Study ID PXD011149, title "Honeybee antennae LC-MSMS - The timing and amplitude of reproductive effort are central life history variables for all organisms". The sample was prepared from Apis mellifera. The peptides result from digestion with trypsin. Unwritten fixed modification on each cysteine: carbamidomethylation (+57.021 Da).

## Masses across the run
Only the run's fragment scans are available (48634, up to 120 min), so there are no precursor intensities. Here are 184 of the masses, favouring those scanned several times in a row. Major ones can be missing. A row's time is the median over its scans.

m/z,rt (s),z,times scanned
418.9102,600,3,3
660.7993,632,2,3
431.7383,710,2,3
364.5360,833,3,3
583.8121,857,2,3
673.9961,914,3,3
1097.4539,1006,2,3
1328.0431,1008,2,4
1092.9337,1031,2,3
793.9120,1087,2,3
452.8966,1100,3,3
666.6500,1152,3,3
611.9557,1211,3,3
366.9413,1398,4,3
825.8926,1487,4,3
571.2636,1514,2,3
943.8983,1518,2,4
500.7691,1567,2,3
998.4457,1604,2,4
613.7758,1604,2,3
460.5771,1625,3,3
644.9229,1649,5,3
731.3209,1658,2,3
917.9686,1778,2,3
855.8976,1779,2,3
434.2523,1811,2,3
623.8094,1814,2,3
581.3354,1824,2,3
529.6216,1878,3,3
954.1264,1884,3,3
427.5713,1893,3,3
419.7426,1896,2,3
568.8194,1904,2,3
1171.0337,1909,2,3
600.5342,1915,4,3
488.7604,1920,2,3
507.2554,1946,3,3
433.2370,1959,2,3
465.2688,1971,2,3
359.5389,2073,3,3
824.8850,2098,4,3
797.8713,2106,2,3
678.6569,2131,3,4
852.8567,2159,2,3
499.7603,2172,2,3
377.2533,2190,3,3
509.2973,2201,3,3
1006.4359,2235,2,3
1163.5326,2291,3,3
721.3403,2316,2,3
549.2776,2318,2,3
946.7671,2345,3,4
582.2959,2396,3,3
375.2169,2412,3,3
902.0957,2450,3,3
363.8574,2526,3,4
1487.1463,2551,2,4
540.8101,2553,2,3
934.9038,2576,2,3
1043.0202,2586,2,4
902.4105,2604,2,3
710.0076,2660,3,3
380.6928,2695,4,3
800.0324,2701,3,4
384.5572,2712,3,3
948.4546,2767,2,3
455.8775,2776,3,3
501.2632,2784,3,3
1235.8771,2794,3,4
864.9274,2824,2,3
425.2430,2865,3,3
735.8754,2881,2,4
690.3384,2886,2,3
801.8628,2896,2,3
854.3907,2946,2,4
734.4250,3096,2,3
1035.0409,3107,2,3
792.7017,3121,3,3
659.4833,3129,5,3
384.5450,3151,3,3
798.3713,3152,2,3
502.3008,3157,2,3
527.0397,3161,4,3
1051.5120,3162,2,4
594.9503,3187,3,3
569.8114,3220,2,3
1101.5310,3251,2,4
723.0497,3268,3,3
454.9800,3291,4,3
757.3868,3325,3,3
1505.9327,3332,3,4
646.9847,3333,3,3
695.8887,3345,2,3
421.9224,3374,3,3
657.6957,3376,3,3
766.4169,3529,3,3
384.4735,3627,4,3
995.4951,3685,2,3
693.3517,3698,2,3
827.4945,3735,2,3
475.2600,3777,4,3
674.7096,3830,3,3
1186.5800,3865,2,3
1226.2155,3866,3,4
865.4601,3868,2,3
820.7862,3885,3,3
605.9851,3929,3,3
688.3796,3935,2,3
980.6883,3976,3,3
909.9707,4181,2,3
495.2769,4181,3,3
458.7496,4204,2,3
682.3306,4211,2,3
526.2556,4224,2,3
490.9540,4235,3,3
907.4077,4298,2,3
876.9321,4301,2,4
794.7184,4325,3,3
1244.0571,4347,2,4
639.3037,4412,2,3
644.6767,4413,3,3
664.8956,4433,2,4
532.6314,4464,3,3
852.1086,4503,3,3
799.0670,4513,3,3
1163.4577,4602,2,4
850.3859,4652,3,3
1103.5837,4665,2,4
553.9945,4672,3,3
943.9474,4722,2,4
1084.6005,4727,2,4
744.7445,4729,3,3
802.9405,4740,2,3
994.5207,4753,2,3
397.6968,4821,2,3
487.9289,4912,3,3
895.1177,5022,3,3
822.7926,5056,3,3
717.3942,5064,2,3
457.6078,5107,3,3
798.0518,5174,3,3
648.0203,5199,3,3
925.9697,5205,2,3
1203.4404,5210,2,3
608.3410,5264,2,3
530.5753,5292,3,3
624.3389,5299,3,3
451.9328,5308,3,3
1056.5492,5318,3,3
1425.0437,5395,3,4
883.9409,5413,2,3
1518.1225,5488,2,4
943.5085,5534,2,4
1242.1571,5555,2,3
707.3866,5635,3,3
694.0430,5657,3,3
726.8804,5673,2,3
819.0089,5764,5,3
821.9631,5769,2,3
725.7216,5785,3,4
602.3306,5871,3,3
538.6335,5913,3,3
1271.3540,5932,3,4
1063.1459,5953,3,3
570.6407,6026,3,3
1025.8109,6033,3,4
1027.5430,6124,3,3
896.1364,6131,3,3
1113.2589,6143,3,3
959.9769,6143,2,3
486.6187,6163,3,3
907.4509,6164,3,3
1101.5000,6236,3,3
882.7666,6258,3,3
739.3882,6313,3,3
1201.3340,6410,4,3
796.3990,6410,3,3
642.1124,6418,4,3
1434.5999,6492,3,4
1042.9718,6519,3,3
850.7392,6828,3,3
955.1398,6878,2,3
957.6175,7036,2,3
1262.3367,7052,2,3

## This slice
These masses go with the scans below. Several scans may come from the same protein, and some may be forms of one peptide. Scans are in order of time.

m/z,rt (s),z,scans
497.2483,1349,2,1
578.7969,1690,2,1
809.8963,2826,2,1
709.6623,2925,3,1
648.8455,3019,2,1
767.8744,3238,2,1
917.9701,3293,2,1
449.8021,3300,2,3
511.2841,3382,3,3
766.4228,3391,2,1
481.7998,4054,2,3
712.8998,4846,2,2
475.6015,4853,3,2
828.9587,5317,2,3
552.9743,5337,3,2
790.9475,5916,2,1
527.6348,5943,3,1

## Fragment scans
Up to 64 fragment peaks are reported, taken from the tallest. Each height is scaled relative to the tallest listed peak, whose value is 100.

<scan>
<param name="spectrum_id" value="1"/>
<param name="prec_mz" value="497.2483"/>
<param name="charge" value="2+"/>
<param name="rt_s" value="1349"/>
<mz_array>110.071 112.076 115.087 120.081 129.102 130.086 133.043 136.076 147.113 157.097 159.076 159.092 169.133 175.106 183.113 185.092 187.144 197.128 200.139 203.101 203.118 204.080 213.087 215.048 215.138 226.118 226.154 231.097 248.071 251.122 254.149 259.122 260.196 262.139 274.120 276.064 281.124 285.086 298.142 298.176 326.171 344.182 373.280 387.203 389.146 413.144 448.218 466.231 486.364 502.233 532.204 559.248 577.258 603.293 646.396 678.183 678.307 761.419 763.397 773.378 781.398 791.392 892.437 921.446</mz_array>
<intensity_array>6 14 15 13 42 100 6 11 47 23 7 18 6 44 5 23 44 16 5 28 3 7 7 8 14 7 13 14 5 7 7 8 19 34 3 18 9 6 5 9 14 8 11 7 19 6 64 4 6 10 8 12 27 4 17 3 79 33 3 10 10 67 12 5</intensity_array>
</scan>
Likeliest peptide: TTLTEWDK
Match confidence: 0.99
Other possibilities: nothing close
From: Alpha-tocopherol transfer protein isoform X1 (408361, A0A7M7GTT6)
Peaks accounted for:
| m/z | ion |
|---|---|
| 129.10 | y1-H2O+ |
| 130.09 | y1-NH3+ |
| 147.11 | y1+ |
| 159.09 | W immonium |
| 175.11 | a2+ |
| 185.09 | b2-H2O+ |
| 187.14 | int TL-CO |
| 197.13 | int TL-H2O |
| 203.10 | b2+ |
| 213.09 | int TE-H2O |
| 215.14 | int TL |
| 231.10 | int TE |
| 262.14 | y2+ |
| 298.18 | b3-H2O+ |
| 326.17 | int LTE-H2O |
| 344.18 | int LTE |
| 448.22 | y3+ |
| 532.20 | int TEWD |
| 559.25 | y4-H2O+ |
| 577.26 | y4+ |
| 678.31 | y5+ |
| 773.38 | y6-H2O+ |
| 791.39 | y6+ |
| 892.44 | y7+ |

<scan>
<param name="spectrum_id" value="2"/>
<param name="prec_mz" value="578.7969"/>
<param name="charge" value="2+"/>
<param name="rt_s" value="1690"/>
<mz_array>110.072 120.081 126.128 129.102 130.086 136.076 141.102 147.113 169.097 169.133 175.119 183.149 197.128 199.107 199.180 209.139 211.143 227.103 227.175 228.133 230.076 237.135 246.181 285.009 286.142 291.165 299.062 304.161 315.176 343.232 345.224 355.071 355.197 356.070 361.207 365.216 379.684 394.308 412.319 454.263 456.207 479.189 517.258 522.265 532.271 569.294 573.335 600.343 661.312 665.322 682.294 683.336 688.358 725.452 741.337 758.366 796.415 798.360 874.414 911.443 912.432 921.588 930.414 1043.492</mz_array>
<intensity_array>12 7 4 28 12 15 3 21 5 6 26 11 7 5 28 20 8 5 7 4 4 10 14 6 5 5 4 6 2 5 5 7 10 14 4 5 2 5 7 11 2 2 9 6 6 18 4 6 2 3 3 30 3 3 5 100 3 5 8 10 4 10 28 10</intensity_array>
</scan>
Likeliest peptide: ILGDPEELDR
Match confidence: 0.99
Other possibilities: nothing close
From: InaD-like protein (LOC409020, A0A7M7SQ09)
Peaks accounted for:
| m/z | ion |
|---|---|
| 175.12 | y1+ |
| 199.18 | a2+ |
| 227.18 | b2+ |
| 379.68 | y6++ |
| 532.27 | y4+ |
| 661.31 | y5+ |
| 741.34 | y6-NH3+ |
| 758.37 | y6+ |
| 930.41 | y8+ |
| 1043.49 | y9+ |

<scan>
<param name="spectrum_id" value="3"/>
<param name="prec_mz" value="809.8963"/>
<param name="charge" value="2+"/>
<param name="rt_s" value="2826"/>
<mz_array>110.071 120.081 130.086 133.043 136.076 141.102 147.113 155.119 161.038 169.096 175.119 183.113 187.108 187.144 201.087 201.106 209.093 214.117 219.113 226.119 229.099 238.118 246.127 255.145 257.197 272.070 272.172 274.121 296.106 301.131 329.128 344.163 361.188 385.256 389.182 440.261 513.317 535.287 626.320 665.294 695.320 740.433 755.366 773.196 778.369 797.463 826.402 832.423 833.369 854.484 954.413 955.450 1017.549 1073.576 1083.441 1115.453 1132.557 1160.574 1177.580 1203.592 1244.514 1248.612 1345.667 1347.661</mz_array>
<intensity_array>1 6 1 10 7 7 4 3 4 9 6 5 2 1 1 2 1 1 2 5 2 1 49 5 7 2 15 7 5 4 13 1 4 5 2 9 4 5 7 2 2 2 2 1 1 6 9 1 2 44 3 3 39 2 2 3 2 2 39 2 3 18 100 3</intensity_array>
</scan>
Likeliest peptide: CLPACYGGNLQLPR
Match confidence: 0.99
Other possibilities: nothing close
From: Alpha-tocopherol transfer protein isoform X1 (408361, A0A7M7GTT6)
Peaks accounted for:
| m/z | ion |
|---|---|
| 133.04 | a1+ |
| 136.08 | Y immonium |
| 141.10 | int PA-CO |
| 169.10 | int PA |
| 175.12 | y1+ |
| 246.13 | a2+ |
| 255.15 | y2-NH3+ |
| 272.17 | y2+ |
| 274.12 | b2+ |
| 329.13 | int PAC |
| 385.26 | y3+ |
| 513.32 | y4+ |
| 740.43 | y6+ |
| 797.46 | y7+ |
| 854.48 | y8+ |
| 1017.55 | y9+ |
| 1177.58 | y10+ |
| 1248.61 | y11+ |
| 1345.67 | y12+ |

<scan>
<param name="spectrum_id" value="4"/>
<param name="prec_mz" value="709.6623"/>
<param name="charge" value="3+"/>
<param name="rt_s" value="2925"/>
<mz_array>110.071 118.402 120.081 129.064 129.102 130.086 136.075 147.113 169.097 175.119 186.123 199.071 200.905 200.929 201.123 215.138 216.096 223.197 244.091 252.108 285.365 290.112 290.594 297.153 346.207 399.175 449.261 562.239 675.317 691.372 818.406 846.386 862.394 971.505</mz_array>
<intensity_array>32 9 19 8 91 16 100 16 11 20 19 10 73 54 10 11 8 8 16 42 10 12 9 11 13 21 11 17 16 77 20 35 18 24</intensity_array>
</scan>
Likeliest peptide: NHFYIGNYQQCINEAQK
Match confidence: 0.99
Other possibilities: nothing close
From: Coatomer subunit epsilon (LOC107965192, A0A7M7IPN1)
Peaks accounted for:
| m/z | ion |
|---|---|
| 110.07 | H immonium |
| 120.08 | F immonium |
| 129.10 | y1-H2O+ |
| 130.09 | y1-NH3+ |
| 136.08 | Y immonium |
| 147.11 | y1+ |
| 252.11 | b2+ |
| 346.21 | y3+ |
| 399.18 | b3+ |
| 562.24 | b4+ |
| 675.32 | b5+ |
| 846.39 | b7+ |
| 862.39 | y7+ |

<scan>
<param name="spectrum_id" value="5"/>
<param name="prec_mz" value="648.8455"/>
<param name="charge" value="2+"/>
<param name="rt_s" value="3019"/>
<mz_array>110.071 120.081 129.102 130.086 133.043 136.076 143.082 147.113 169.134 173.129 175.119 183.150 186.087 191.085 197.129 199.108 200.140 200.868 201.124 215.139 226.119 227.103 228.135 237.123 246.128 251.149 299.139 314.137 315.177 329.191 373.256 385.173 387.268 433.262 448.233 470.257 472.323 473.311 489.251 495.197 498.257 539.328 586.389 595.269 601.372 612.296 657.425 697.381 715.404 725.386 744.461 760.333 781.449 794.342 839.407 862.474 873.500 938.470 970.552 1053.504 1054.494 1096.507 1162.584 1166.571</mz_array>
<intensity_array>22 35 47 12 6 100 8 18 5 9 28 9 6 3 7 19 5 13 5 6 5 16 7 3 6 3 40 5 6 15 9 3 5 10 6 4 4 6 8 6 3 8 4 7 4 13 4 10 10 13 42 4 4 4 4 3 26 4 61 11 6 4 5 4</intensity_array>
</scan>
Likeliest peptide: YYPESALNLVK
Match confidence: 0.99
Other possibilities: nothing close
From: Alpha-tocopherol transfer protein isoform X1 (408361, A0A7M7GTT6)
Peaks accounted for:
| m/z | ion |
|---|---|
| 129.10 | y1-H2O+ |
| 130.09 | y1-NH3+ |
| 136.08 | Y immonium |
| 147.11 | y1+ |
| 299.14 | a2+ |
| 473.31 | y4+ |
| 498.26 | int PESAL |
| 586.39 | y5+ |
| 612.30 | int PESALN |
| 657.43 | y6+ |
| 744.46 | y7+ |
| 873.50 | y8+ |
| 970.55 | y9+ |
Probably mixed in: KFNAYDDGGNFNEVVVR, 3+, precursor 648.65. Ions: y1+ 175.12, y3+ 373.26, y4+ 472.32, y6+ 715.40, y7+ 862.47

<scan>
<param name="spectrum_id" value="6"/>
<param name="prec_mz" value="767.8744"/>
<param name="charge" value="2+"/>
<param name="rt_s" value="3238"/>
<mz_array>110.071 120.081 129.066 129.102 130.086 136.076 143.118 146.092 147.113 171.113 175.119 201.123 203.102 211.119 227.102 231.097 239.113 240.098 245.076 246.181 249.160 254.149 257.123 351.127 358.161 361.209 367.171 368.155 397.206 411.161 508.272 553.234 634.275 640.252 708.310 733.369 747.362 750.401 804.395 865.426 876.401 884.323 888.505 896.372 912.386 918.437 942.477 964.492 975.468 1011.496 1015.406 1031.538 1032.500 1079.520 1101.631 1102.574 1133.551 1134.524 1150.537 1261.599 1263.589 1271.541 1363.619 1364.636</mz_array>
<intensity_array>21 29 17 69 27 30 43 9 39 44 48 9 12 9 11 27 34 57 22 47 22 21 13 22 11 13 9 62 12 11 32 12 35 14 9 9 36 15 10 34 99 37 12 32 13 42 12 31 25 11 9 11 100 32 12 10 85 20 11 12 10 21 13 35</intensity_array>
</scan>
Likeliest peptide: QQQADVDELFDVK
Match confidence: 0.99
Other possibilities: nothing close
From: Coatomer subunit epsilon (LOC107965192, A0A7M7IPN1)
Peaks accounted for:
| m/z | ion |
|---|---|
| 120.08 | F immonium |
| 129.10 | y1-H2O+ |
| 130.09 | y1-NH3+ |
| 147.11 | y1+ |
| 239.11 | b2-H2O+ |
| 240.10 | b2-NH3+ |
| 246.18 | y2+ |
| 257.12 | b2+ |
| 358.16 | int DEL |
| 361.21 | y3+ |
| 367.17 | b3-H2O+ |
| 368.16 | b3-NH3+ |
| 508.27 | y4+ |
| 553.23 | b5-H2O+ |
| 733.37 | y6-NH3+ |
| 750.40 | y6+ |
| 865.43 | y7+ |
| 896.37 | b8-H2O+ |
| 964.49 | y8+ |
| 1079.52 | y9+ |
| 1261.60 | y11-NH3+ |
| 1271.54 | b11-H2O+ |

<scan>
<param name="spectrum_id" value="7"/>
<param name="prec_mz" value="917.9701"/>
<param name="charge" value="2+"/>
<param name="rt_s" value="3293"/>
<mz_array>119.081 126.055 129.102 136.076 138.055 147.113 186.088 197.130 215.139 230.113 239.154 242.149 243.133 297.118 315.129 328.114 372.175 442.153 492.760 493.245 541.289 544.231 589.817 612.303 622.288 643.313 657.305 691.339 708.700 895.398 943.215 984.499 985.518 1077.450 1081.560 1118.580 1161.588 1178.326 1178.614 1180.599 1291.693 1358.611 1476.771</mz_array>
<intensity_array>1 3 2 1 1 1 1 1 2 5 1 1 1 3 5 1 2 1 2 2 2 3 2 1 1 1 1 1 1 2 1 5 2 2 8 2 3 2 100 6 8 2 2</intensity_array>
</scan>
Likeliest peptide: TQEGQLPPPPVMWAQR
Match confidence: 0.90
Other possibilities: nothing close
From: Prostaglandin E synthase 3 (LOC552470, A0A7M7R8T7)
Peaks accounted for:
| m/z | ion |
|---|---|
| 186.09 | int GQ |
| 197.13 | int PV |
| 230.11 | b2+ |
| 242.15 | int QL |
| 297.12 | int QEG-H2O |
| 315.13 | int QEG |
| 492.76 | y8++ |
| 541.29 | y9++ |
| 544.23 | b5+ |
| 589.82 | y10++ |
| 691.34 | y5+ |
| 984.50 | y8+ |
| 1081.56 | y9+ |
| 1161.59 | y10-NH3+ |
| 1178.61 | y10+ |
| 1291.69 | y11+ |
| 1476.77 | y13+ |

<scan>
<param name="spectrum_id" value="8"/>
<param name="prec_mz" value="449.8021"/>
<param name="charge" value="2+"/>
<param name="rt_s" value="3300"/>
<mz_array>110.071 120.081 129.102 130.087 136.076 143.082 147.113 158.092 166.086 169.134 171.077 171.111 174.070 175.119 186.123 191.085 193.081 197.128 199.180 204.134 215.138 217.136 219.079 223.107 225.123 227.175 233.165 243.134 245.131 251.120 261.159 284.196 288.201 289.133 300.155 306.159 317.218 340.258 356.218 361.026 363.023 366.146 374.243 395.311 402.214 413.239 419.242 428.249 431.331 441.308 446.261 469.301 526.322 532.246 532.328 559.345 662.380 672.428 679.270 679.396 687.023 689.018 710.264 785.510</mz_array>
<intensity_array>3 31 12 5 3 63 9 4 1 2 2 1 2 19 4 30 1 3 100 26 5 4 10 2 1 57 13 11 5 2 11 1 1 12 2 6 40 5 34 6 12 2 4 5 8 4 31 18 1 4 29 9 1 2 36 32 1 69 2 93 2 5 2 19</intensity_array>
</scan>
Likeliest peptide: ILLIELGK
Match confidence: 0.99
Other possibilities: nothing close
From: Alpha-tocopherol transfer protein isoform X1 (408361, A0A7M7GTT6)
Peaks accounted for:
| m/z | ion |
|---|---|
| 129.10 | y1-H2O+ |
| 130.09 | y1-NH3+ |
| 147.11 | y1+ |
| 171.11 | int LG |
| 186.12 | y2-H2O+ |
| 199.18 | a2+ |
| 204.13 | y2+ |
| 215.14 | int IE-CO |
| 225.12 | int IE-H2O |
| 227.18 | b2+ |
| 243.13 | int IE |
| 300.16 | int ELG |
| 317.22 | y3+ |
| 340.26 | b3+ |
| 356.22 | int LIE |
| 413.24 | int IELG |
| 428.25 | y4-H2O+ |
| 446.26 | y4+ |
| 469.30 | int LLIE |
| 559.35 | y5+ |
| 672.43 | y6+ |
| 785.51 | y7+ |

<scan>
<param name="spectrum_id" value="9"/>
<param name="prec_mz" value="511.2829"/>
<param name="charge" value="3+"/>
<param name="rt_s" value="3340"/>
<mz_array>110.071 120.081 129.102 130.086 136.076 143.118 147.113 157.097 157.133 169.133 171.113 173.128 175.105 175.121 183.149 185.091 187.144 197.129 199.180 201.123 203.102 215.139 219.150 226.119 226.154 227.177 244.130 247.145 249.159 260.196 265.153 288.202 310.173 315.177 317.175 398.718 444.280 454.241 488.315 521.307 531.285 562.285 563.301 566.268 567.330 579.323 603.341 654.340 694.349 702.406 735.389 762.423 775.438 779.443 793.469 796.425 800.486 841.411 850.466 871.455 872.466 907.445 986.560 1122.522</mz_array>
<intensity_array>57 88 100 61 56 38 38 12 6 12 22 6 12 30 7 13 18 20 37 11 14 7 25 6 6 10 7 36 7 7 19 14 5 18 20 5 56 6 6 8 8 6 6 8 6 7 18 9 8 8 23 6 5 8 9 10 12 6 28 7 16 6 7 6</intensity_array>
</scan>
Compared with scan 1, this peptide measures about 538.34 Da heavier. Recurring here: scan 1's b2+ and y1+. Shifted by that mass: that scan's y2+ to 800.49 (y7+ here), y3+ to 986.56 (y8+ here).
Likeliest peptide: TTLTEWDKIPSIK
Match confidence: 0.99
Other possibilities: nothing close
From: Alpha-tocopherol transfer protein isoform X1 (408361, A0A7M7GTT6)
Peaks accounted for:
| m/z | ion |
|---|---|
| 129.10 | y1-H2O+ |
| 130.09 | y1-NH3+ |
| 147.11 | y1+ |
| 175.11 | a2+ |
| 185.09 | b2-H2O+ |
| 203.10 | b2+ |
| 260.20 | y2+ |
| 444.28 | y4+ |
| 800.49 | y7+ |
| 986.56 | y8+ |

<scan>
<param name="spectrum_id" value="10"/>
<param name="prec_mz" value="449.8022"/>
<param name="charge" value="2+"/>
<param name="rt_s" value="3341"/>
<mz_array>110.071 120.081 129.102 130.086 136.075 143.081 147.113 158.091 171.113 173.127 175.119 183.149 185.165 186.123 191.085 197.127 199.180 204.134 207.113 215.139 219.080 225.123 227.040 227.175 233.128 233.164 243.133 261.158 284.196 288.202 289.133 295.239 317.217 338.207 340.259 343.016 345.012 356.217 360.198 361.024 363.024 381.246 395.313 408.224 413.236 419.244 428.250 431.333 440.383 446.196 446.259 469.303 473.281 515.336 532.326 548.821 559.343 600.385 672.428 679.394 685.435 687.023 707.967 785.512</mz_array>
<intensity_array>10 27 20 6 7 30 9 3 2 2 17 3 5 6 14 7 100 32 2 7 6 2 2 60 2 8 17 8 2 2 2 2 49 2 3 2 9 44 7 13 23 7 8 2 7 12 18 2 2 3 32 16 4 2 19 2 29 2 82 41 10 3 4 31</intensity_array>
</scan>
The same precursor as scan 8. Recurring here: that scan's b3+, y1+, y2+, y3+, y4+, y5+, y6+ and y7+.
Likeliest peptide: ILLIELGK
Match confidence: 0.99
Other possibilities: nothing close
From: Alpha-tocopherol transfer protein isoform X1 (408361, A0A7M7GTT6)
Peaks accounted for:
| m/z | ion |
|---|---|
| 129.10 | y1-H2O+ |
| 130.09 | y1-NH3+ |
| 147.11 | y1+ |
| 171.11 | int LG |
| 186.12 | y2-H2O+ |
| 199.18 | a2+ |
| 204.13 | y2+ |
| 215.14 | int IE-CO |
| 225.12 | int IE-H2O |
| 227.18 | b2+ |
| 243.13 | int IE |
| 317.22 | y3+ |
| 338.21 | int LIE-H2O |
| 340.26 | b3+ |
| 356.22 | int LIE |
| 413.24 | int IELG |
| 428.25 | y4-H2O+ |
| 446.26 | y4+ |
| 469.30 | int LLIE |
| 559.34 | y5+ |
| 672.43 | y6+ |
| 785.51 | y7+ |

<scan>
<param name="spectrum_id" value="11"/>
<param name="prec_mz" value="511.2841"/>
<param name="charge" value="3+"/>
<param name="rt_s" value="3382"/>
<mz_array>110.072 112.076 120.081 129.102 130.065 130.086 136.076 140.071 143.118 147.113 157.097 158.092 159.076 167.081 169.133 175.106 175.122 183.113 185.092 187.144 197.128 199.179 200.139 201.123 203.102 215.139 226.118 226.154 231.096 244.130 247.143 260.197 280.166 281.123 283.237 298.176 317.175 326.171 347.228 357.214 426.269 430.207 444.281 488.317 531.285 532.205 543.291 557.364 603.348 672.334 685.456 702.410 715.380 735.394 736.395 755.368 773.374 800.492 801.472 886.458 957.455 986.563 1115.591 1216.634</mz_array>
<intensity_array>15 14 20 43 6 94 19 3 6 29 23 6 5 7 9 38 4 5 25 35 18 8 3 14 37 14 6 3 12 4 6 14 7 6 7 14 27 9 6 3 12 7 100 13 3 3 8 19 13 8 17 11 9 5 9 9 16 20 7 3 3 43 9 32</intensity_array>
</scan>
The same precursor as scan 9. Shared peaks include that scan's b2+, y1+, y2+, y4+, y7+ and y8+.
Likeliest peptide: TTLTEWDKIPSIK
Match confidence: 0.99
Other possibilities: nothing close
From: Alpha-tocopherol transfer protein isoform X1 (408361, A0A7M7GTT6)
Peaks accounted for:
| m/z | ion |
|---|---|
| 129.10 | y1-H2O+ |
| 130.09 | y1-NH3+ |
| 147.11 | y1+ |
| 175.11 | a2+ |
| 183.11 | int SI-H2O |
| 185.09 | b2-H2O+ |
| 187.14 | int TL-CO |
| 197.13 | int TL-H2O |
| 201.12 | int SI |
| 203.10 | b2+ |
| 215.14 | int TL |
| 231.10 | int TE |
| 244.13 | int DK |
| 260.20 | y2+ |
| 298.18 | b3-H2O+ |
| 347.23 | y3+ |
| 357.21 | int DKI |
| 426.27 | y4-H2O+ |
| 430.21 | int WDK |
| 444.28 | y4+ |
| 532.21 | int TEWD |
| 543.29 | int WDKI |
| 557.36 | y5+ |
| 685.46 | y6+ |
| 800.49 | y7+ |
| 957.46 | b8-H2O+ |
| 986.56 | y8+ |
| 1115.59 | y9+ |
| 1216.63 | y10+ |

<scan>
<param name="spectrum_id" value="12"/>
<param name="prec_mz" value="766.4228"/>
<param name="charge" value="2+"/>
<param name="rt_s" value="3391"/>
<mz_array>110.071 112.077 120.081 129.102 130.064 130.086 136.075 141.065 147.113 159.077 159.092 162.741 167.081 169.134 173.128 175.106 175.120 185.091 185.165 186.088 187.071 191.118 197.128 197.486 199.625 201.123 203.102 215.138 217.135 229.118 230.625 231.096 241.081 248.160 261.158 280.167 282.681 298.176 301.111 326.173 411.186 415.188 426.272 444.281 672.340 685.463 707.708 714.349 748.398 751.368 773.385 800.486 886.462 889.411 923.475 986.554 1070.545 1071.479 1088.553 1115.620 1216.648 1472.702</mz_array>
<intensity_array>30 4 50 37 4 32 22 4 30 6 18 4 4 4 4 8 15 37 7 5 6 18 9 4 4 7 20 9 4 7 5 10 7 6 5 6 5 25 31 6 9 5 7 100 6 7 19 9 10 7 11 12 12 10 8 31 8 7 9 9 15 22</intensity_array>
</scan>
The same neutral mass as scan 11, in a different charge state and at about the same time. The peaks in common include that scan's b2+, y1+, y4+, y6+, y7+, y8+ and y10+.
Likeliest peptide: TTLTEWDKIPSIK
Match confidence: 0.99
Other possibilities: nothing close
From: Alpha-tocopherol transfer protein isoform X1 (408361, A0A7M7GTT6)
Peaks accounted for:
| m/z | ion |
|---|---|
| 129.10 | y1-H2O+ |
| 130.09 | y1-NH3+ |
| 147.11 | y1+ |
| 159.09 | W immonium |
| 173.13 | int SI-CO |
| 175.11 | a2+ |
| 185.09 | b2-H2O+ |
| 197.13 | int TL-H2O |
| 201.12 | int SI |
| 203.10 | b2+ |
| 215.14 | int TL |
| 231.10 | int TE |
| 298.18 | b3-H2O+ |
| 426.27 | y4-H2O+ |
| 444.28 | y4+ |
| 685.46 | y6+ |
| 714.35 | b6-H2O+ |
| 800.49 | y7+ |
| 986.55 | y8+ |
| 1070.55 | b9-H2O+ |
| 1088.55 | b9+ |
| 1115.62 | y9+ |
| 1216.65 | y10+ |

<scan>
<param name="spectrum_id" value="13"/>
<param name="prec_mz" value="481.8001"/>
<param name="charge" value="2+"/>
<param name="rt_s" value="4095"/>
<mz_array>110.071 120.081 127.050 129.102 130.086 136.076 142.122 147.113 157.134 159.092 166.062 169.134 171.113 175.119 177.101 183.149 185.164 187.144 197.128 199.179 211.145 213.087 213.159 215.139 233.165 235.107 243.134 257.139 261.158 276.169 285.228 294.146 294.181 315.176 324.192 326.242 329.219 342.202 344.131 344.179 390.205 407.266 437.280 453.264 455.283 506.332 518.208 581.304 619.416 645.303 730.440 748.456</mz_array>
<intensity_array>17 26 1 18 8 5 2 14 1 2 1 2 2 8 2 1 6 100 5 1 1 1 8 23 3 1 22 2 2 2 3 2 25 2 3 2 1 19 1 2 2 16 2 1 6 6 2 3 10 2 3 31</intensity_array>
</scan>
Likeliest peptide: TLELVLFK
Match confidence: 0.99
Other possibilities: nothing close
From: Prostaglandin E synthase 3 (LOC552470, A0A7M7R8T7)
Peaks accounted for:
| m/z | ion |
|---|---|
| 120.08 | F immonium |
| 129.10 | y1-H2O+ |
| 130.09 | y1-NH3+ |
| 147.11 | y1+ |
| 185.16 | int LV-CO |
| 187.14 | a2+ |
| 197.13 | b2-H2O+ |
| 213.16 | int LV |
| 215.14 | b2+ |
| 233.17 | int LF-CO |
| 243.13 | int LE |
| 261.16 | int LF |
| 276.17 | y2-H2O+ |
| 294.18 | y2+ |
| 324.19 | int ELV-H2O |
| 326.24 | int LVL |
| 342.20 | int ELV |
| 344.18 | b3+ |
| 407.27 | y3+ |
| 455.28 | int LELV |
| 506.33 | y4+ |
| 619.42 | y5+ |
| 730.44 | y6-H2O+ |
| 748.46 | y6+ |

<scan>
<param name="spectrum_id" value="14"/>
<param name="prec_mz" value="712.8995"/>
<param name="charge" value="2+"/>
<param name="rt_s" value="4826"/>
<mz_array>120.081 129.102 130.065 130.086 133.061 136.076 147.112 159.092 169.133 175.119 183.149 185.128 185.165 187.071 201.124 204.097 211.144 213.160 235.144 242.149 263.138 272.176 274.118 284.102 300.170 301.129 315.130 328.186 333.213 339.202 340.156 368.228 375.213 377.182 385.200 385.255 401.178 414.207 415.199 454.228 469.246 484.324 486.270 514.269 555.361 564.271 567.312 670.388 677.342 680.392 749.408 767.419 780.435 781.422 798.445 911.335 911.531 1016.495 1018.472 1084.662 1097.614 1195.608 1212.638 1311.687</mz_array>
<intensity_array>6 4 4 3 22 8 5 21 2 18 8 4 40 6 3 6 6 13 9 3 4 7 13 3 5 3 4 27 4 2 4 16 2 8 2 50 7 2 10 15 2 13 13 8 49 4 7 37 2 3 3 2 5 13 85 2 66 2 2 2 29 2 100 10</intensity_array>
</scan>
Likeliest peptide: IVDWLQDAVPLR
Match confidence: 0.99
Other possibilities: nothing close
From: Alpha-tocopherol transfer protein isoform X1 (408361, A0A7M7GTT6)
Peaks accounted for:
| m/z | ion |
|---|---|
| 159.09 | W immonium |
| 175.12 | y1+ |
| 183.15 | int PL-CO |
| 185.17 | a2+ |
| 187.07 | int DA |
| 211.14 | int PL |
| 213.16 | b2+ |
| 242.15 | int LQ |
| 272.18 | int WL-CO |
| 300.17 | int WL |
| 315.13 | int QDA |
| 328.19 | b3+ |
| 368.23 | y3-NH3+ |
| 385.26 | y3+ |
| 415.20 | int DWL |
| 484.32 | y4+ |
| 486.27 | a4+ |
| 514.27 | b4+ |
| 555.36 | y5+ |
| 670.39 | y6+ |
| 780.44 | y7-H2O+ |
| 781.42 | y7-NH3+ |
| 798.45 | y7+ |
| 911.53 | y8+ |
| 1097.61 | y9+ |
| 1195.61 | y10-NH3+ |
| 1212.64 | y10+ |

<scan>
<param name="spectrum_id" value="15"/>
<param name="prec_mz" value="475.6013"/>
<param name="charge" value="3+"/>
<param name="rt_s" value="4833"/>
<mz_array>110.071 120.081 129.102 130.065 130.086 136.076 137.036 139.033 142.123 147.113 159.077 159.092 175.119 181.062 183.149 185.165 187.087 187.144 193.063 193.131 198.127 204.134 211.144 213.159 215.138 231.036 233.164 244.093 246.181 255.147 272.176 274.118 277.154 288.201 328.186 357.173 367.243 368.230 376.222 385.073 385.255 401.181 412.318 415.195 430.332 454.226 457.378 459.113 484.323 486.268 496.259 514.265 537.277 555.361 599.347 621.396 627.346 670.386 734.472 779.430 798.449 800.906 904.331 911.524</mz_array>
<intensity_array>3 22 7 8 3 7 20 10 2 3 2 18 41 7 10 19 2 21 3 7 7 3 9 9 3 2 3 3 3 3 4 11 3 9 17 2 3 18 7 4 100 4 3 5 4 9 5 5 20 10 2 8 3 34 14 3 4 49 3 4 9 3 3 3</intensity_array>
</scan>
The same neutral mass as scan 14, in a different charge state and at about the same time. The peaks in common include scan 14's b4+, y1+, y3+, y4+, y5+, y6+, y7+ and y8+.
Likeliest peptide: IVDWLQDAVPLR
Match confidence: 0.99
Other possibilities: nothing close
From: Alpha-tocopherol transfer protein isoform X1 (408361, A0A7M7GTT6)
Peaks accounted for:
| m/z | ion |
|---|---|
| 159.09 | W immonium |
| 175.12 | y1+ |
| 183.15 | int PL-CO |
| 185.17 | a2+ |
| 193.13 | y3++ |
| 211.14 | int PL |
| 213.16 | b2+ |
| 244.09 | int QD |
| 288.20 | y2+ |
| 328.19 | b3+ |
| 357.17 | int LQD |
| 367.24 | y3-H2O+ |
| 368.23 | y3-NH3+ |
| 385.26 | y3+ |
| 401.18 | int VDW |
| 415.20 | int DWL |
| 484.32 | y4+ |
| 486.27 | a4+ |
| 496.26 | b4-H2O+ |
| 514.27 | b4+ |
| 555.36 | y5+ |
| 627.35 | b5+ |
| 670.39 | y6+ |
| 798.45 | y7+ |
| 911.52 | y8+ |

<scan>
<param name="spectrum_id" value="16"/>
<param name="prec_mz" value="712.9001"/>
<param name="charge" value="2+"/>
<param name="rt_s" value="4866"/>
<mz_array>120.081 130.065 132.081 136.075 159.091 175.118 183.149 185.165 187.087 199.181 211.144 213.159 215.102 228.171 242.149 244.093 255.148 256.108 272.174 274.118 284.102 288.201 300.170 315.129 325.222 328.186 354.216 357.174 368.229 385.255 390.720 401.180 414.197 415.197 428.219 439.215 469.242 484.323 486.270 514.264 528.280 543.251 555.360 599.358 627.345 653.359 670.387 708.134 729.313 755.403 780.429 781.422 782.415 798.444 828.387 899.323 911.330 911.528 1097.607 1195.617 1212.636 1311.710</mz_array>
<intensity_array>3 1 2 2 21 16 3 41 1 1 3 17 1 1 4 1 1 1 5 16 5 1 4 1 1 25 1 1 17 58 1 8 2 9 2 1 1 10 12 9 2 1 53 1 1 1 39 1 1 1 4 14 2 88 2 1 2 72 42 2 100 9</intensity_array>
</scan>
Same precursor as scan 14. The peaks in common include scan 14's y3+, y4+, y5+, y6+, y7+, y8+, y9+ and y10+.
Likeliest peptide: IVDWLQDAVPLR
Match confidence: 0.99
Other possibilities: nothing close
From: Alpha-tocopherol transfer protein isoform X1 (408361, A0A7M7GTT6)
Peaks accounted for:
| m/z | ion |
|---|---|
| 159.09 | W immonium |
| 175.12 | y1+ |
| 183.15 | int PL-CO |
| 185.17 | a2+ |
| 211.14 | int PL |
| 213.16 | b2+ |
| 215.10 | int VD |
| 242.15 | int LQ |
| 244.09 | int QD |
| 272.17 | int WL-CO |
| 288.20 | y2+ |
| 300.17 | int WL |
| 315.13 | int QDA |
| 328.19 | b3+ |
| 357.17 | int LQD |
| 368.23 | y3-NH3+ |
| 385.26 | y3+ |
| 390.72 | y7-H2O++ |
| 401.18 | int VDW |
| 414.20 | int QDAV |
| 415.20 | int DWL |
| 484.32 | y4+ |
| 486.27 | a4+ |
| 514.26 | b4+ |
| 543.25 | int DWLQ |
| 555.36 | y5+ |
| 599.36 | a5+ |
| 627.35 | b5+ |
| 653.36 | y6-NH3+ |
| 670.39 | y6+ |
| 755.40 | b6+ |
| 780.43 | y7-H2O+ |
| 781.42 | y7-NH3+ |
| 798.44 | y7+ |
| 911.53 | y8+ |
| 1097.61 | y9+ |
| 1195.62 | y10-NH3+ |
| 1212.64 | y10+ |
| 1311.71 | y11+ |

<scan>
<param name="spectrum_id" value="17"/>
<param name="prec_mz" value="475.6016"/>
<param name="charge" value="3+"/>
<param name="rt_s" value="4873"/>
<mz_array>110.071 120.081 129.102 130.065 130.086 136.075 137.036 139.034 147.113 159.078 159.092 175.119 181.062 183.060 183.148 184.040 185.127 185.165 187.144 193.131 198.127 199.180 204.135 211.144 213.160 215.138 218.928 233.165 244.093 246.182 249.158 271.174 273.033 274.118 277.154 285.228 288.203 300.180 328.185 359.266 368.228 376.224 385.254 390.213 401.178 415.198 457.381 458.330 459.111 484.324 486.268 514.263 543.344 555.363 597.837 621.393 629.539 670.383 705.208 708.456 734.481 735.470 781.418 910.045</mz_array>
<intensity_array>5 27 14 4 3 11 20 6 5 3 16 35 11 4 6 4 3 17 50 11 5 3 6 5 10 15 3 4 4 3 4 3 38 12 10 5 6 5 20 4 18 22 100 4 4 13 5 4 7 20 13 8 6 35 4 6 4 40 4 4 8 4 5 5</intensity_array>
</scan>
The same precursor as scan 15. The peaks in common include scan 15's b4+, y1+, y2+, y3+, y3++, y4+, y5+ and y6+.
Likeliest peptide: IVDWLQDAVPLR
Match confidence: 0.99
Other possibilities: nothing close
From: Alpha-tocopherol transfer protein isoform X1 (408361, A0A7M7GTT6)
Peaks accounted for:
| m/z | ion |
|---|---|
| 159.09 | W immonium |
| 175.12 | y1+ |
| 183.15 | int PL-CO |
| 185.17 | a2+ |
| 193.13 | y3++ |
| 211.14 | int PL |
| 213.16 | b2+ |
| 244.09 | int QD |
| 271.17 | y2-NH3+ |
| 288.20 | y2+ |
| 328.19 | b3+ |
| 368.23 | y3-NH3+ |
| 385.25 | y3+ |
| 401.18 | int VDW |
| 415.20 | int DWL |
| 484.32 | y4+ |
| 486.27 | a4+ |
| 514.26 | b4+ |
| 555.36 | y5+ |
| 670.38 | y6+ |
| 781.42 | y7-NH3+ |

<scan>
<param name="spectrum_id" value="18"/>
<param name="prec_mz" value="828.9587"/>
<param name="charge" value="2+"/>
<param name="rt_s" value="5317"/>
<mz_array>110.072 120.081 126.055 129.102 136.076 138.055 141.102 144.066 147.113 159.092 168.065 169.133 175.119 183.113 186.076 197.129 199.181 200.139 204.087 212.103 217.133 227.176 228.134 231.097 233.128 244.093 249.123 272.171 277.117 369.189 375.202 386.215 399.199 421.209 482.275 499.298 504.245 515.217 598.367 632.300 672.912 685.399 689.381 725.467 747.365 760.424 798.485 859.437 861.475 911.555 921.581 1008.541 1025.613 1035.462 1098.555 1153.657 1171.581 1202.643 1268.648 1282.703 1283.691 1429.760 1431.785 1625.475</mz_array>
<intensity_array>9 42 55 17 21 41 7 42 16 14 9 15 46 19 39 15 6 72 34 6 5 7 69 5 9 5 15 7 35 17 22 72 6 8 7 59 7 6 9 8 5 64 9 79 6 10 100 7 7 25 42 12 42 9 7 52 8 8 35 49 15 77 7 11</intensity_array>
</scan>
Likeliest peptide: NIFEQNILSVLPNR
Match confidence: 0.99
Other possibilities: nothing close
From: Alpha-tocopherol transfer protein isoform X1 (408361, A0A7M7GTT6)
Peaks accounted for:
| m/z | ion |
|---|---|
| 120.08 | F immonium |
| 175.12 | y1+ |
| 199.18 | int IL-CO |
| 200.14 | a2+ |
| 212.10 | int PN |
| 227.18 | int IL |
| 228.13 | b2+ |
| 249.12 | int FE-CO |
| 277.12 | int FE |
| 369.19 | y3-NH3+ |
| 375.20 | b3+ |
| 386.22 | y3+ |
| 482.28 | y4-NH3+ |
| 499.30 | y4+ |
| 504.25 | b4+ |
| 598.37 | y5+ |
| 632.30 | b5+ |
| 685.40 | y6+ |
| 798.49 | y7+ |
| 859.44 | b7+ |
| 911.56 | y8+ |
| 1025.61 | y9+ |
| 1153.66 | y10+ |
| 1282.70 | y11+ |
| 1429.76 | y12+ |

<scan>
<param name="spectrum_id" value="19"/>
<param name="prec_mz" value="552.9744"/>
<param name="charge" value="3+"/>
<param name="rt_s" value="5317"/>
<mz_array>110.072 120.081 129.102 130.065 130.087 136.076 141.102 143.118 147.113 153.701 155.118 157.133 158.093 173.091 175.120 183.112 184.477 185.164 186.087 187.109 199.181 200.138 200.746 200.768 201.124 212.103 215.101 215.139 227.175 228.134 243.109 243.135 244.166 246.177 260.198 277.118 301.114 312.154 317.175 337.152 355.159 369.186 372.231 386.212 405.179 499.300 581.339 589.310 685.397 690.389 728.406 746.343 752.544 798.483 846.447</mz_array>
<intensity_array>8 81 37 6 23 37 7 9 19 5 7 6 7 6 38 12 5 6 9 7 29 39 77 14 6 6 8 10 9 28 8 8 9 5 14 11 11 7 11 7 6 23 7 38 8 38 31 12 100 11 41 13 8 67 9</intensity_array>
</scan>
The same neutral mass as scan 18, at another charge and at about the same time. The peaks in common include that scan's b2+, y1+, y3+, y4+, y6+ and y7+.
Likeliest peptide: NIFEQNILSVLPNR
Match confidence: 0.99
Other possibilities: nothing close
From: Alpha-tocopherol transfer protein isoform X1 (408361, A0A7M7GTT6)
Peaks accounted for:
| m/z | ion |
|---|---|
| 120.08 | F immonium |
| 158.09 | y1-NH3+ |
| 175.12 | y1+ |
| 183.11 | int LS-H2O |
| 187.11 | int SV |
| 199.18 | int IL-CO |
| 200.14 | a2+ |
| 201.12 | int LS |
| 212.10 | int PN |
| 227.18 | int IL |
| 228.13 | b2+ |
| 243.11 | int QN |
| 277.12 | int FE |
| 369.19 | y3-NH3+ |
| 386.21 | y3+ |
| 405.18 | int FEQ |
| 499.30 | y4+ |
| 581.34 | y5-NH3+ |
| 685.40 | y6+ |
| 746.34 | b6+ |
| 798.48 | y7+ |

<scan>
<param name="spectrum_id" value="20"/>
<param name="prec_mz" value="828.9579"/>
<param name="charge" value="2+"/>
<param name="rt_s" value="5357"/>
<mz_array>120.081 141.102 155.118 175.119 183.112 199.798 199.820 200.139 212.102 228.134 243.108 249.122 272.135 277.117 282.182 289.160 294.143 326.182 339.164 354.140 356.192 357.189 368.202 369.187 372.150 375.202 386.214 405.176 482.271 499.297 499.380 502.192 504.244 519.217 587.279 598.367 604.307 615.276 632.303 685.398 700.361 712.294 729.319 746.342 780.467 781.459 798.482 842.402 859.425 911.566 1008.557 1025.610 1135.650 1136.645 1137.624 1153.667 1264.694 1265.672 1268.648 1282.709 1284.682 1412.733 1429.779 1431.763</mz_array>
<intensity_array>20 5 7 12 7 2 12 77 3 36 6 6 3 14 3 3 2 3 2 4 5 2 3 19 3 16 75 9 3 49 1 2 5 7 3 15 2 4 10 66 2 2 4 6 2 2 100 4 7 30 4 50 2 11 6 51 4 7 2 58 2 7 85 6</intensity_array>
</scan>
The same neutral mass as scan 19, at another charge. Recurring here: scan 19's b2+, b6+, y1+, y3+, y4+, y6+ and y7+.
Likeliest peptide: NIFEQNILSVLPNR
Match confidence: 0.99
Other possibilities: nothing close
From: Alpha-tocopherol transfer protein isoform X1 (408361, A0A7M7GTT6)
Peaks accounted for:
| m/z | ion |
|---|---|
| 120.08 | F immonium |
| 175.12 | y1+ |
| 200.14 | a2+ |
| 212.10 | int PN |
| 228.13 | b2+ |
| 243.11 | int QN |
| 249.12 | int FE-CO |
| 272.14 | y2-NH3+ |
| 277.12 | int FE |
| 289.16 | y2+ |
| 354.14 | int EQN-H2O |
| 356.19 | int QNI |
| 357.19 | b3-H2O+ |
| 368.20 | y3-H2O+ |
| 369.19 | y3-NH3+ |
| 372.15 | int EQN |
| 375.20 | b3+ |
| 386.21 | y3+ |
| 405.18 | int FEQ |
| 482.27 | y4-NH3+ |
| 499.30 | y4+ |
| 504.24 | b4+ |
| 519.22 | int FEQN |
| 598.37 | y5+ |
| 604.31 | a5+ |
| 615.28 | b5-NH3+ |
| 632.30 | b5+ |
| 685.40 | y6+ |
| 729.32 | b6-NH3+ |
| 746.34 | b6+ |
| 780.47 | y7-H2O+ |
| 781.46 | y7-NH3+ |
| 798.48 | y7+ |
| 842.40 | b7-NH3+ |
| 859.43 | b7+ |
| 911.57 | y8+ |
| 1025.61 | y9+ |
| 1135.65 | y10-H2O+ |
| 1136.65 | y10-NH3+ |
| 1153.67 | y10+ |
| 1264.69 | y11-H2O+ |
| 1265.67 | y11-NH3+ |
| 1282.71 | y11+ |
| 1429.78 | y12+ |

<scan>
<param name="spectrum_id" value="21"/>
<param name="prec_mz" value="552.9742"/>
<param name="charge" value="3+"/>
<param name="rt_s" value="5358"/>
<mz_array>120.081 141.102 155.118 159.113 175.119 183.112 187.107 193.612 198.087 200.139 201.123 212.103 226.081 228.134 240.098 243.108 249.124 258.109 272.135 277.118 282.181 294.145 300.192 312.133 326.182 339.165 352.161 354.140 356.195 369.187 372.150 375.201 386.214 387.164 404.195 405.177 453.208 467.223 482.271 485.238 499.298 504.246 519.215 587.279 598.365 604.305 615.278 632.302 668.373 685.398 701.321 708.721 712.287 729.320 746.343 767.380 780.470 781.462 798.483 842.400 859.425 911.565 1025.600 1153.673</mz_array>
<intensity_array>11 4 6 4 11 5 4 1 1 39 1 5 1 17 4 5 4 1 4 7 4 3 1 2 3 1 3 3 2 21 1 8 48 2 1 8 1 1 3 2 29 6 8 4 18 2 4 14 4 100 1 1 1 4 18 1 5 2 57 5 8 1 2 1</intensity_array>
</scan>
The same neutral mass as scan 20, at another charge and at about the same time. The peaks in common include that scan's y3+, y4+, y5+, y6+, y7+, y8+, y9+ and y10+.
Likeliest peptide: NIFEQNILSVLPNR
Match confidence: 0.99
Other possibilities: nothing close
From: Alpha-tocopherol transfer protein isoform X1 (408361, A0A7M7GTT6)
Peaks accounted for:
| m/z | ion |
|---|---|
| 120.08 | F immonium |
| 159.11 | int SV-CO |
| 175.12 | y1+ |
| 183.11 | int LS-H2O |
| 187.11 | int SV |
| 193.61 | y3++ |
| 200.14 | a2+ |
| 201.12 | int LS |
| 212.10 | int PN |
| 228.13 | b2+ |
| 240.10 | int EQ-H2O |
| 243.11 | int QN |
| 249.12 | int FE-CO |
| 258.11 | int EQ |
| 272.14 | y2-NH3+ |
| 277.12 | int FE |
| 282.18 | int LSV-H2O |
| 300.19 | int LSV |
| 354.14 | int EQN-H2O |
| 356.20 | int QNI |
| 369.19 | y3-NH3+ |
| 372.15 | int EQN |
| 375.20 | b3+ |
| 386.21 | y3+ |
| 387.16 | int FEQ-H2O |
| 405.18 | int FEQ |
| 482.27 | y4-NH3+ |
| 485.24 | int EQNI |
| 499.30 | y4+ |
| 504.25 | b4+ |
| 519.22 | int FEQN |
| 598.37 | y5+ |
| 604.31 | a5+ |
| 615.28 | b5-NH3+ |
| 632.30 | b5+ |
| 668.37 | y6-NH3+ |
| 685.40 | y6+ |
| 729.32 | b6-NH3+ |
| 746.34 | b6+ |
| 780.47 | y7-H2O+ |
| 781.46 | y7-NH3+ |
| 798.48 | y7+ |
| 842.40 | b7-NH3+ |
| 859.43 | b7+ |
| 911.57 | y8+ |
| 1025.60 | y9+ |
| 1153.67 | y10+ |

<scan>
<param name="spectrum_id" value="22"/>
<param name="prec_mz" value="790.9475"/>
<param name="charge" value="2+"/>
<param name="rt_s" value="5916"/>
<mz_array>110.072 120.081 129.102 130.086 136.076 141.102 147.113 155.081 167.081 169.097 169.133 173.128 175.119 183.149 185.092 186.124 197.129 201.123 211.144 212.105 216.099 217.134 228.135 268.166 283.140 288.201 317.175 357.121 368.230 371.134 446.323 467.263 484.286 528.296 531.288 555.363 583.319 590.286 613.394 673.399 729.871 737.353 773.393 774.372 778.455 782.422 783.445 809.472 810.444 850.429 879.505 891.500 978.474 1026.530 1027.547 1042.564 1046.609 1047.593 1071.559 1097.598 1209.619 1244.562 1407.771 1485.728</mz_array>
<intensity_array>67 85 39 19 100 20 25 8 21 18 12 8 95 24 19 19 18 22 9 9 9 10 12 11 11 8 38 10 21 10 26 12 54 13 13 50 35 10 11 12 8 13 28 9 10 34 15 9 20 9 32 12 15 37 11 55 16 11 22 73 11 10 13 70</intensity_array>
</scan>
Relative to scan 16, this peptide measures about 156.09 Da heavier. Recurring here: that scan's y1+, y2+, y5+ and y9+. Moved by the same mass: scan 16's b3+ to 484.29 (b4+ here), b5+ to 783.45 (b6+ here).
Likeliest peptide: RIVDWLQDAVPLR
Match confidence: 0.90
Other possibilities: nothing close
From: Alpha-tocopherol transfer protein isoform X1 (408361, A0A7M7GTT6)
Peaks accounted for:
| m/z | ion |
|---|---|
| 175.12 | y1+ |
| 268.17 | int AVP |
| 288.20 | y2+ |
| 368.23 | y3-NH3+ |
| 467.26 | b4-NH3+ |
| 484.29 | b4+ |
| 555.36 | y5+ |
| 782.42 | precursor-NH3++ |
| 783.45 | b6+ |
| 1026.53 | b8+ |
| 1097.60 | y9+ |
| 1407.77 | y12-NH3+ |

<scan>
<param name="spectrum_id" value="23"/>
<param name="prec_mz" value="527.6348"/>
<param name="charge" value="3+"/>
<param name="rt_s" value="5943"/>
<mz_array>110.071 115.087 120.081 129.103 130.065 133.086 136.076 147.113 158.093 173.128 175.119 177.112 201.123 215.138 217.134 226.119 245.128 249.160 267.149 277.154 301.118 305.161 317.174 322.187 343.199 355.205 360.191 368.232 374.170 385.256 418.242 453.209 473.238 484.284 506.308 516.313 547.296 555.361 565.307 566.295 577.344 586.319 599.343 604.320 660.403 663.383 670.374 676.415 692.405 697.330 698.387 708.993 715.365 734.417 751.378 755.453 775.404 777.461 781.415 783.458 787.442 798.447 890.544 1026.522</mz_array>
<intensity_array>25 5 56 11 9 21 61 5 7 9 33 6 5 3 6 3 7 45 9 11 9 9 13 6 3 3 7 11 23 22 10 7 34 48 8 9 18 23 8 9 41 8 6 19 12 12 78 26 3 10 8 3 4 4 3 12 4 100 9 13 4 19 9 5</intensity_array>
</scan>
Same neutral mass as scan 22, at another charge and at about the same time. The peaks in common include that scan's b4+, b6+, b8+, y1+ and y5+.
Likeliest peptide: RIVDWLQDAVPLR
Match confidence: 0.99
Other possibilities: nothing close
From: Alpha-tocopherol transfer protein isoform X1 (408361, A0A7M7GTT6)
Peaks accounted for:
| m/z | ion |
|---|---|
| 158.09 | y1-NH3+ |
| 175.12 | y1+ |
| 368.23 | y3-NH3+ |
| 385.26 | y3+ |
| 484.28 | b4+ |
| 555.36 | y5+ |
| 670.37 | b5+ |
| 755.45 | a6+ |
| 781.42 | y7-NH3+ |
| 783.46 | b6+ |
| 798.45 | y7+ |
| 1026.52 | b8+ |

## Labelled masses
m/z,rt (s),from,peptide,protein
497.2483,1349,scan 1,TTLTEWDK,Alpha-tocopherol transfer protein isoform X1 (A0A7M7GTT6)
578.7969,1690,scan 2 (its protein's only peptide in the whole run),ILGDPEELDR,InaD-like protein (A0A7M7SQ09) (rests on one peptide)
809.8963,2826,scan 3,CLPACYGGNLQLPR,Alpha-tocopherol transfer protein isoform X1 (A0A7M7GTT6)
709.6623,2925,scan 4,NHFYIGNYQQCINEAQK,Coatomer subunit epsilon (A0A7M7IPN1)
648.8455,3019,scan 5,YYPESALNLVK,Alpha-tocopherol transfer protein isoform X1 (A0A7M7GTT6)
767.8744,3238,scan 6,QQQADVDELFDVK,Coatomer subunit epsilon (A0A7M7IPN1)
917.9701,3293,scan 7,TQEGQLPPPPVMWAQR,Prostaglandin E synthase 3 (A0A7M7R8T7)
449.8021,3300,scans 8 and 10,ILLIELGK,Alpha-tocopherol transfer protein isoform X1 (A0A7M7GTT6)
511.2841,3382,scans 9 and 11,TTLTEWDKIPSIK,Alpha-tocopherol transfer protein isoform X1 (A0A7M7GTT6)
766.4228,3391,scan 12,TTLTEWDKIPSIK,Alpha-tocopherol transfer protein isoform X1 (A0A7M7GTT6)
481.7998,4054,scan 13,TLELVLFK,Prostaglandin E synthase 3 (A0A7M7R8T7)
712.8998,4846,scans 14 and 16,IVDWLQDAVPLR,Alpha-tocopherol transfer protein isoform X1 (A0A7M7GTT6)
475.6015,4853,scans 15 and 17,IVDWLQDAVPLR,Alpha-tocopherol transfer protein isoform X1 (A0A7M7GTT6)
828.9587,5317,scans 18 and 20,NIFEQNILSVLPNR,Alpha-tocopherol transfer protein isoform X1 (A0A7M7GTT6)
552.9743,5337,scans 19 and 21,NIFEQNILSVLPNR,Alpha-tocopherol transfer protein isoform X1 (A0A7M7GTT6)
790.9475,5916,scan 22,RIVDWLQDAVPLR,Alpha-tocopherol transfer protein isoform X1 (A0A7M7GTT6)
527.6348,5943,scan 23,RIVDWLQDAVPLR,Alpha-tocopherol transfer protein isoform X1 (A0A7M7GTT6)

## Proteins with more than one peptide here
- Scans 1, 3, 5, 8, 9, 10, 11, 12, 14, 15, 16, 17, 18, 19, 20, 21, 22 and 23: 8 peptides of Alpha-tocopherol transfer protein isoform X1 (408361, A0A7M7GTT6). These scans cover residues 41-53, 121-131, 154-167, 174-181, 239-251 and 301-314 of its 341 residues.
- Scans 4 and 6: 2 peptides of Coatomer subunit epsilon (LOC107965192, A0A7M7IPN1). These scans cover residues 13-42 of its 309 residues.
- Scans 7 and 13: 2 peptides of Prostaglandin E synthase 3 (LOC552470, A0A7M7R8T7). These scans cover residues 41-56 and 117-124 of its 215 residues.